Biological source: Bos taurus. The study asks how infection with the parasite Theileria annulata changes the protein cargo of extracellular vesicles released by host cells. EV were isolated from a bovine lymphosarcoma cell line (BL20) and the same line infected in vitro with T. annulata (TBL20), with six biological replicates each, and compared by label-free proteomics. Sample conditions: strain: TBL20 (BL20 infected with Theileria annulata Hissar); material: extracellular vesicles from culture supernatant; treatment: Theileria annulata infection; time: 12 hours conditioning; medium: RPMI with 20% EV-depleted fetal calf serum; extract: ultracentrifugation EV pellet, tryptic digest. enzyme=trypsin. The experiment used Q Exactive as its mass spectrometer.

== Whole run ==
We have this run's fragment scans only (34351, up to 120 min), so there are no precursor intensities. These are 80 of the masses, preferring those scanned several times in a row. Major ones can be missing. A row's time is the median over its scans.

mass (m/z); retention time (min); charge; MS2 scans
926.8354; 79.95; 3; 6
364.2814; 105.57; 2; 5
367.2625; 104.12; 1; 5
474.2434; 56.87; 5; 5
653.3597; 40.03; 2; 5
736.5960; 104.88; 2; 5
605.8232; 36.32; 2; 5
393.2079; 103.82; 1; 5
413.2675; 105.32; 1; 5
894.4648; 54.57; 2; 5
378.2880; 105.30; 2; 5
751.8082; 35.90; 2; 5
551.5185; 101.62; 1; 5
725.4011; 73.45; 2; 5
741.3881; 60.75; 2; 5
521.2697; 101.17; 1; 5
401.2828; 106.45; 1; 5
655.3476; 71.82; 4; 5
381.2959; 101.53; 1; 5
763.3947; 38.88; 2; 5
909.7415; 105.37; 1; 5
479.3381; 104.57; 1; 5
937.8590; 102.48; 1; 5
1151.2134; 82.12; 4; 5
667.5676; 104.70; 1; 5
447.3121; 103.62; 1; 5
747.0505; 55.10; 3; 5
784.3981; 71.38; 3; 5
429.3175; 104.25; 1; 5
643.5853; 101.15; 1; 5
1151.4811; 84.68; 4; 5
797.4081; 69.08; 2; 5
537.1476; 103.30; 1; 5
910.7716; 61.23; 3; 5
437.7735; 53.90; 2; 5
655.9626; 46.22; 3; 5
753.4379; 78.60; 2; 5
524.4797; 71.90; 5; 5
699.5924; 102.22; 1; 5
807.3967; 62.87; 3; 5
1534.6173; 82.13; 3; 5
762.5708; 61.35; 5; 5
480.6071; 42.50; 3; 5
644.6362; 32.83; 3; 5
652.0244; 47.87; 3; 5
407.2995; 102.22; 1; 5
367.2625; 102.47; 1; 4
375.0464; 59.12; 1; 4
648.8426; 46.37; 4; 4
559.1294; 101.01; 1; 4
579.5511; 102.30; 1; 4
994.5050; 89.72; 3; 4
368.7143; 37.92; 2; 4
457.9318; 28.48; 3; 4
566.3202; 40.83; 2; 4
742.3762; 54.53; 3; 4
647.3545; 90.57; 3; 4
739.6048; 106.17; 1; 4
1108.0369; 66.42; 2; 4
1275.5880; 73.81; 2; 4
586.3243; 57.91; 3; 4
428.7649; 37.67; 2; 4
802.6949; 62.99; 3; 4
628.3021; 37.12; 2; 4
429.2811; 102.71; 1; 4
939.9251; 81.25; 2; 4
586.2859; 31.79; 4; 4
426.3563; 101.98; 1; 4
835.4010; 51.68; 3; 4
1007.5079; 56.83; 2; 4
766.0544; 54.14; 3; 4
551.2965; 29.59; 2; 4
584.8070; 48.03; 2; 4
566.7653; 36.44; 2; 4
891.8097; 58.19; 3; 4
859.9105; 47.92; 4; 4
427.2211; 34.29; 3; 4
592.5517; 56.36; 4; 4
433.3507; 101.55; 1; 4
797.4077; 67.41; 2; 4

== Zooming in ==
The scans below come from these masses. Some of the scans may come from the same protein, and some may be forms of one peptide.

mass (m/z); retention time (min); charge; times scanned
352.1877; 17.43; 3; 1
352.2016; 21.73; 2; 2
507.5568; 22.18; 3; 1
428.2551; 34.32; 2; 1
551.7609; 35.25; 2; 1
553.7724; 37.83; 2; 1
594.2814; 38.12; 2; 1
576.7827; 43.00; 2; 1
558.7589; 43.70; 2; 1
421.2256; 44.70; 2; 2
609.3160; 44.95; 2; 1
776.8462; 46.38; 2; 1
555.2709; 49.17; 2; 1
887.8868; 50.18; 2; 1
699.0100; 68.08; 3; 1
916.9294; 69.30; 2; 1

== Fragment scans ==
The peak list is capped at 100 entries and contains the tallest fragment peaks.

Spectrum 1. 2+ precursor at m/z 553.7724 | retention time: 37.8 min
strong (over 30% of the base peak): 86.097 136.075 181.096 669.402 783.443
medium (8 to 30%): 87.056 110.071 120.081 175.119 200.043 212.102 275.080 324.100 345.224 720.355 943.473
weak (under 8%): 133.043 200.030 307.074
Peak identities: 86.10 (imm. L/I) | 87.06 (imm. N) | 133.04 (imm. C(cam)) | 136.08 (imm. Y) | 175.12 (y(1)) | 212.10 (internal-NP) | 275.08 (internal-C[Carbamidomethyl]N) | 324.10 (b(2)) | 345.22 (y(3)) | 669.40 (y(6)) | 783.44 (y(7)) | 943.47 (y(8))
Rank 1: YC[Carbamidomethyl]NPNLGLR
Est. probability: 99%
Competing matches: none close
Source protein: Tumor necrosis factor receptor superfamily member 5 (CD40, Q28203)

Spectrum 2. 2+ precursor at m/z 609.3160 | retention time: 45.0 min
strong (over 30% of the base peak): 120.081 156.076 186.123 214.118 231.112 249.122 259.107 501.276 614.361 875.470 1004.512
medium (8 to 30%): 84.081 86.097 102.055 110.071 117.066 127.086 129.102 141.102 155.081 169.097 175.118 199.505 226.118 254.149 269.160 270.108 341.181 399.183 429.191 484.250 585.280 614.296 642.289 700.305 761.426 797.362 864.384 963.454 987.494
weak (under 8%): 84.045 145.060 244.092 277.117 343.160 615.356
Peak identities: 84.05 (imm. E-H2O) | 86.10 (imm. L/I) | 102.06 (imm. E) | 120.08 (imm. F) | 175.12 (y(1)) | 186.12 (a(2)) | 214.12 (b(2)) | 226.12 (internal-PQ) | 244.09 (internal-EN) | 343.16 (b(3)) | 484.25 (y(4)-NH3) | 501.28 (y(4)) | 614.36 (y(5)) | 761.43 (y(6)) | 875.47 (y(7)) | 987.49 (y(8)-NH3) | 1004.51 (y(8))
Rank 1: NVENFIPQTR
Est. probability: 99%
Competing matches: none close
Source protein: Complement component C8 beta chain (C8B, F1N102)

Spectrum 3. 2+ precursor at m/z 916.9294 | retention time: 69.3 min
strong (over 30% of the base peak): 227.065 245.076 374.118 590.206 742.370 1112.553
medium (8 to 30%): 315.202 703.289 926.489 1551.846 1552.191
Peak identities: 227.07 (b(2)-H2O) | 245.08 (b(2)) | 315.20 (y(3)) | 374.12 (b(3)) | 590.21 (b(5)-H2O) | 703.29 (b(6)-H2O) | 742.37 (y(7)) | 926.49 (y(9)) | 1112.55 (y(11))
Rank 1: [Acetyl]-SDEFSLADALPENSPAK
Est. probability: 90%
Competing matches: none close
Source protein: MAPK-interacting and spindle-stabilizing protein-like (MAPK1IP1L, Q5E9L3)

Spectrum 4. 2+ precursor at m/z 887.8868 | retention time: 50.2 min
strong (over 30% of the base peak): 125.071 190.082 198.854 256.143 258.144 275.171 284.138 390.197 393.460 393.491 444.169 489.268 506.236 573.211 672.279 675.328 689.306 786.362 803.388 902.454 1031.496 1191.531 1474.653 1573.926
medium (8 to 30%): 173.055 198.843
Peak identities: 173.06 (b(2)) | 256.14 (internal-PW-CO) | 258.14 (y(2)-NH3) | 275.17 (y(2)) | 284.14 (internal-PW) | 390.20 (y(3)) | 444.17 (internal-PWC[Carbamidomethyl]) | 489.27 (y(4)) | 573.21 (internal-PWC[Carbamidomethyl]E) | 672.28 (internal-PWC[Carbamidomethyl]EV) | 675.33 (y(6)) | 689.31 (y(11)^2+) | 786.36 (y(7)-NH3) | 803.39 (y(7)) | 902.45 (y(8)) | 1031.50 (y(9)) | 1191.53 (y(10)) | 1474.65 (y(12))
Rank 1: DGQPWC[Carbamidomethyl]EVQGEVDQK
Est. probability: 99%
Competing matches: none close
Source protein: ULBP15 (ULBP15, Q09YM4)

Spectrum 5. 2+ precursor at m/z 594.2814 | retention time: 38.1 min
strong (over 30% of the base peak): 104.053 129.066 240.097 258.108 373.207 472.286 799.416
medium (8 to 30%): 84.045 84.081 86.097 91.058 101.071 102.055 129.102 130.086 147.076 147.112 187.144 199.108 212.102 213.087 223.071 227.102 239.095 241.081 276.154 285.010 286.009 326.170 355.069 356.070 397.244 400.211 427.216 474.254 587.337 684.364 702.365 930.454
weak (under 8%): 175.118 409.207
Peak identities: 84.05 (imm. E-H2O) | 84.08 (imm. K-NH3) | 86.10 (imm. L/I) | 101.07 (imm. Q) | 102.06 (a(1)) | 104.05 (imm. M) | 129.10 (y(1)-H2O) | 130.09 (y(1)-NH3) | 147.11 (y(1)) | 199.11 (internal-TP) | 213.09 (internal-PD) | 227.10 (internal-PE) | 240.10 (b(2)-H2O) | 241.08 (b(2)-NH3) | 258.11 (b(2)) | 276.15 (y(2)) | 326.17 (internal-PDI) | 373.21 (y(3)) | 400.21 (y(7)^2+) | 427.22 (internal-PDIT) | 474.25 (y(4)) | 587.34 (y(5)) | 702.37 (y(6)) | 799.42 (y(7)) | 930.45 (y(8))
Rank 1: EQMPDITPEK
Est. probability: 99%
Competing matches: none close
Source protein: ULBP15 (ULBP15, Q09YM4)

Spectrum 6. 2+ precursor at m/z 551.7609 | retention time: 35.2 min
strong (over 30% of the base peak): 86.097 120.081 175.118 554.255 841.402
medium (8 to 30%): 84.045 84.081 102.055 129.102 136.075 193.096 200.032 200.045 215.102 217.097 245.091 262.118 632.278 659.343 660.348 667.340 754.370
Peak identities: 86.10 (imm. L/I) | 120.08 (imm. F) | 136.08 (imm. Y) | 175.12 (y(1)) | 245.09 (b(2)-NH3) | 262.12 (b(2)) | 554.26 (y(4)) | 667.34 (y(5)) | 754.37 (y(6)) | 841.40 (y(7))
Rank 1: FNSSITYDR
Est. probability: 99%
Competing matches: none close
Source protein: Argininosuccinate lyase (ASL, Q3SZJ0)

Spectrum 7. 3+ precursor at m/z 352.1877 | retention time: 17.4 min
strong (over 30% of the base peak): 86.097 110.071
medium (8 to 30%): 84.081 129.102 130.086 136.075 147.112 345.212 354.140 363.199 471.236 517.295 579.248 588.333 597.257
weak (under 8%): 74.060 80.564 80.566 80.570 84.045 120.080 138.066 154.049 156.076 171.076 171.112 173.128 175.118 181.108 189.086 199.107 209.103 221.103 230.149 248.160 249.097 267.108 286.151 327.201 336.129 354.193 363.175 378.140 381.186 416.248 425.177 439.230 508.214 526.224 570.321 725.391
Peak identities: 74.06 (y(1)^2+) | 84.05 (imm. E-H2O) | 84.08 (imm. K-NH3) | 86.10 (imm. L/I) | 110.07 (imm. H) | 129.10 (y(1)-H2O) | 130.09 (y(1)-NH3) | 147.11 (y(1)) | 171.11 (internal-PT-CO) | 173.13 (a(2)) | 181.11 (internal-HA-CO) | 199.11 (internal-PT) | 209.10 (internal-HA) | 230.15 (y(2)-H2O) | 248.16 (y(2)) | 249.10 (internal-EH-H2O) | 267.11 (internal-EH) | 327.20 (y(3)-H2O) | 336.13 (internal-SEH-H2O) | 345.21 (y(3)) | 354.14 (internal-SEH) | 354.19 (y(7)-H2O^2+) | 363.20 (y(7)^2+) | 381.19 (internal-HATA) | 416.25 (y(4)) | 425.18 (internal-SEHA) | 471.24 (y(9)^2+) | 517.30 (y(5)) | 570.32 (y(6)-H2O) | 588.33 (y(6)) | 725.39 (y(7))
Rank 1: LSEHATAPTK
Est. probability: 99%
Competing matches: none close
Source protein: Deoxyuridine 5'-triphosphate nucleotidohydrolase (DUT, A0A3Q1MT44)

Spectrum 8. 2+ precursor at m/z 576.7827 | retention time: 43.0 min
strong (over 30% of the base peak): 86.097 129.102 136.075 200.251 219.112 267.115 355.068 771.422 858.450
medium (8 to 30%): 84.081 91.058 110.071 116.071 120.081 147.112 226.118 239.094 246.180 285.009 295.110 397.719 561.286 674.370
Peak identities: 84.08 (imm. K-NH3) | 86.10 (imm. L/I) | 129.10 (y(1)-H2O) | 136.08 (imm. Y) | 147.11 (y(1)) | 246.18 (y(2)) | 267.12 (a(2)) | 295.11 (b(2)) | 561.29 (y(5)) | 674.37 (y(6)) | 771.42 (y(7)) | 858.45 (y(8))
Rank 1: YMSPLGEEVK
Est. probability: 99%
Competing matches: none close
Source protein: a variant or close relative of ULBP15 (ULBP15, Q09YM4)

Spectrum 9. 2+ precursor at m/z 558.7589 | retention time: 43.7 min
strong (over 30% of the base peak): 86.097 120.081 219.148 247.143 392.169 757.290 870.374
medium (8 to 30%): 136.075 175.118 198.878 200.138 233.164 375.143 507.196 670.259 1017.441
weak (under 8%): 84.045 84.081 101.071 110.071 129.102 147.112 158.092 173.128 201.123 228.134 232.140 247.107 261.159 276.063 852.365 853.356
Peak identities: 86.10 (imm. L/I) | 120.08 (imm. F) | 136.08 (imm. Y) | 158.09 (y(1)-NH3) | 173.13 (internal-LS-CO) | 175.12 (y(1)) | 201.12 (internal-LS) | 219.15 (a(2)) | 232.14 (y(2)) | 233.16 (internal-FL-CO) | 247.14 (b(2)) | 261.16 (internal-FL) | 276.06 (internal-DC[Carbamidomethyl]) | 375.14 (y(3)-NH3) | 392.17 (y(3)) | 507.20 (y(4)) | 670.26 (y(5)) | 757.29 (y(6)) | 852.37 (y(7)-H2O) | 853.36 (y(7)-NH3) | 870.37 (y(7)) | 1017.44 (y(8))
Rank 1: VFLSYDC[Carbamidomethyl]GR
Est. probability: 99%
Competing matches: none close
Source protein: ULBP15 (ULBP15, Q09YM4)

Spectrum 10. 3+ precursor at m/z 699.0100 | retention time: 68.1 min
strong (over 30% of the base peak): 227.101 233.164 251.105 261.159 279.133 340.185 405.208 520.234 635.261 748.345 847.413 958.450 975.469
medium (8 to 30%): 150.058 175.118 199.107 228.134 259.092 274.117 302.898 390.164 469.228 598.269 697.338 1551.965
Peak identities: 175.12 (y(1)) | 199.11 (internal-PE-CO) | 227.10 (internal-PE) | 228.13 (internal-VQ) | 233.16 (a(2)) | 259.09 (internal-EE) | 261.16 (b(2)) | 340.19 (internal-PEI) | 390.16 (internal-YPE) | 405.21 (y(3)) | 469.23 (internal-PEIE) | 520.23 (y(4)) | 598.27 (internal-PEIEE) | 635.26 (y(5)) | 697.34 (internal-PEIEEV) | 748.35 (y(6)) | 847.41 (y(7)) | 958.45 (y(8)-NH3) | 975.47 (y(8))
Rank 1: IFYPEIEEVQVLDDTER
Est. probability: 99%
Competing matches: none close
Source protein: Deoxyuridine 5'-triphosphate nucleotidohydrolase (DUT, A0A3Q1MT44)

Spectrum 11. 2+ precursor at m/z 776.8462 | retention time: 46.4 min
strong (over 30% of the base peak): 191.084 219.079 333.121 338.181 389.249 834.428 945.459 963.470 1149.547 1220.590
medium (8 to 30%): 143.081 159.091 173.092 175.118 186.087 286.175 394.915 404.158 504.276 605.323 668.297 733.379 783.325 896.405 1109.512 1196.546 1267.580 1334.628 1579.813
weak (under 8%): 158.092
Peak identities: 158.09 (y(1)-NH3) | 159.09 (imm. W) | 175.12 (y(1)) | 186.09 (internal-NA) | 191.08 (a(2)) | 219.08 (b(2)) | 333.12 (b(3)) | 389.25 (y(3)) | 404.16 (b(4)) | 504.28 (y(4)) | 605.32 (y(5)) | 733.38 (y(6)) | 834.43 (y(7)) | 945.46 (y(8)-H2O) | 963.47 (y(8)) | 1149.55 (y(9)) | 1220.59 (y(10)) | 1334.63 (y(11))
Rank 1: SMNAWETQTDTLR
Est. probability: 90%
Competing matches: none close
Source protein: ULBP15 (ULBP15, Q09YM4)

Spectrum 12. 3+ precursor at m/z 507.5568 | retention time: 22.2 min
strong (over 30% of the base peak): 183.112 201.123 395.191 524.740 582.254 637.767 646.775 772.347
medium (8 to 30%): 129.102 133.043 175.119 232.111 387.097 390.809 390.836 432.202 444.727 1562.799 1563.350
Peak identities: 133.04 (imm. C(cam)) | 175.12 (y(1)) | 201.12 (a(2)) | 395.19 (y(6)^2+) | 432.20 (y(3)) | 444.73 (y(7)^2+) | 524.74 (y(8)^2+) | 582.25 (y(9)^2+) | 637.77 (y(10)-H2O^2+) | 646.78 (y(10)^2+) | 772.35 (y(6)-NH3)
Rank 1: EVEDC[Carbamidomethyl]VSNRPC[Carbamidomethyl]R
Est. probability: 99%
Competing matches: none close
Source protein: Complement component C8 beta chain (C8B, F1N102)

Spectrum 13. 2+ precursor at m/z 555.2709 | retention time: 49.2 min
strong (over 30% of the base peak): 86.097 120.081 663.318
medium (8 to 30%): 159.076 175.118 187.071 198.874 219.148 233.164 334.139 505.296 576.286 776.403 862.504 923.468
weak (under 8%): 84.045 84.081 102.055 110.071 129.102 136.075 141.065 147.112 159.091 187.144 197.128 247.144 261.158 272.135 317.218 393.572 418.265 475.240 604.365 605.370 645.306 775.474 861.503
Peak identities: 84.05 (imm. E-H2O) | 86.10 (imm. L/I) | 102.06 (imm. E) | 120.08 (imm. F) | 159.08 (a(2)) | 159.09 (imm. W) | 175.12 (y(1)) | 187.07 (b(2)) | 233.16 (internal-FL-CO) | 261.16 (internal-FL) | 272.14 (y(2)-NH3) | 334.14 (b(3)) | 475.24 (y(3)) | 576.29 (y(4)) | 645.31 (y(5)-H2O) | 663.32 (y(5)) | 776.40 (y(6)) | 923.47 (y(7))
Rank 1: GEFLSTWNR
Est. probability: 99%
Competing matches: none close
Source protein: Tumor necrosis factor receptor superfamily member 5 (CD40, Q28203)

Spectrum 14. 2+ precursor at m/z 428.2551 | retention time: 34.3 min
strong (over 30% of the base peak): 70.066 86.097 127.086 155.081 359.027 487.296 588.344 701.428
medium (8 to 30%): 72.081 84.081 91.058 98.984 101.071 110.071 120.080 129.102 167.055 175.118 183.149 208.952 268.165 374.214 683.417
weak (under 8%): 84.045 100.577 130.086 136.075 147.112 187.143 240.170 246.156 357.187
Peak identities: 70.07 (imm. P) | 84.05 (imm. Q-NH3) | 86.10 (imm. L/I) | 101.07 (imm. Q) | 127.09 (a(2)) | 155.08 (b(2)) | 175.12 (y(1)) | 240.17 (a(3)) | 246.16 (y(2)) | 268.17 (b(3)) | 357.19 (y(3)-NH3) | 374.21 (y(3)) | 487.30 (y(4)) | 588.34 (y(5)) | 683.42 (y(6)-H2O) | 701.43 (y(6))
Rank 1: GPLTLQAR
Est. probability: 99%
Competing matches: none close
Source protein: ULBP15 (ULBP15, Q09YM4)

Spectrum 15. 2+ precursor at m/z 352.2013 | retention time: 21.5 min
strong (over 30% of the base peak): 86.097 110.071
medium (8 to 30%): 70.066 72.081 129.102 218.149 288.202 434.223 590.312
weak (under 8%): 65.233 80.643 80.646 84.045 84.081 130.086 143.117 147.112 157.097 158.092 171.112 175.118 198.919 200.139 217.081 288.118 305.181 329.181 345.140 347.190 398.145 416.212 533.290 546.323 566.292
Peak identities: 72.08 (imm. V) | 84.05 (imm. E-H2O) | 84.08 (imm. K-NH3) | 86.10 (imm. L/I) | 129.10 (y(1)-H2O) | 130.09 (y(1)-NH3) | 143.12 (a(2)) | 147.11 (y(1)) | 157.10 (internal-GV) | 171.11 (b(2)) | 200.14 (y(2)-H2O) | 217.08 (internal-SE) | 218.15 (y(2)) | 288.12 (internal-SEA) | 329.18 (y(3)-H2O) | 347.19 (y(3)) | 416.21 (y(4)-H2O) | 434.22 (y(4)) | 533.29 (y(5)) | 590.31 (y(6))
Rank 1: LGVSEAK
Est. probability: 99%
Competing matches: none close
Source protein: Complement component C8 beta chain (C8B, F1N102)

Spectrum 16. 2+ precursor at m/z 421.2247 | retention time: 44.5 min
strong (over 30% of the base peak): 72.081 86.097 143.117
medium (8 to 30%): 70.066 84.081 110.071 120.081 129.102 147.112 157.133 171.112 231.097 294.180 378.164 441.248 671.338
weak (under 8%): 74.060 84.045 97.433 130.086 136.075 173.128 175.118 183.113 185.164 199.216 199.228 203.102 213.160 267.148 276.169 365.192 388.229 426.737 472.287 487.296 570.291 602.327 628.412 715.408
Peak identities: 72.08 (imm. V) | 74.06 (imm. T) | 84.05 (imm. E-H2O) | 84.08 (imm. K-NH3) | 120.08 (imm. F) | 129.10 (y(1)-H2O) | 130.09 (y(1)-NH3) | 143.12 (a(2)) | 147.11 (y(1)) | 171.11 (b(2)) | 203.10 (internal-TE-CO) | 231.10 (internal-TE) | 276.17 (y(2)-H2O) | 294.18 (y(2)) | 378.16 (internal-TEF) | 441.25 (y(3)) | 570.29 (y(4)) | 671.34 (y(5))
Rank 1: AVTEFFK
Est. probability: 99%
Competing matches: none close
Source protein: ULBP15 (ULBP15, Q09YM4)

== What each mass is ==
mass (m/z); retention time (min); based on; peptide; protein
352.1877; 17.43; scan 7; LSEHATAPTK; DUT
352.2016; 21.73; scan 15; LGVSEAK; C8B
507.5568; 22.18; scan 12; EVEDC[Carbamidomethyl]VSNRPC[Carbamidomethyl]R; C8B
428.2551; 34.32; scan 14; GPLTLQAR; ULBP15
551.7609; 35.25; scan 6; FNSSITYDR; ASL
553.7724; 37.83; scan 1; YC[Carbamidomethyl]NPNLGLR; CD40
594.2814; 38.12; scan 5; EQMPDITPEK; ULBP15
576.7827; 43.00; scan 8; YMSPLGEEVK; a variant or close relative of ULBP15
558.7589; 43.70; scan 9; VFLSYDC[Carbamidomethyl]GR; ULBP15
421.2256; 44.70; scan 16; AVTEFFK; ULBP15
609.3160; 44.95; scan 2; NVENFIPQTR; C8B
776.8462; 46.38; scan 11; SMNAWETQTDTLR; ULBP15
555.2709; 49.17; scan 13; GEFLSTWNR; CD40
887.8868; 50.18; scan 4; DGQPWC[Carbamidomethyl]EVQGEVDQK; ULBP15
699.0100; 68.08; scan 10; IFYPEIEEVQVLDDTER; DUT
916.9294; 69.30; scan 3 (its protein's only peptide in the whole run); [Acetyl]-SDEFSLADALPENSPAK; MAPK1IP1L (rests on one peptide)

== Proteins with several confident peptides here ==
- Scans 1 and 13: 2 peptides of Tumor necrosis factor receptor superfamily member 5 (CD40, Q28203). These scans cover residues 65-73 and 82-90 of its 280 residues.
- Scans 2, 12 and 15: 3 peptides of Complement component C8 beta chain (C8B, F1N102). These scans cover residues 106-117, 215-224 and 396-402 of its 596 residues.
- Scans 4, 5, 8, 9, 11, 14 and 16: 7 peptides of ULBP15 (ULBP15, Q09YM4) or of its close relatives.
- Scans 7 and 10: 2 peptides of Deoxyuridine 5'-triphosphate nucleotidohydrolase (DUT, A0A3Q1MT44). These scans cover residues 123-132 and 229-245 of its 256 residues.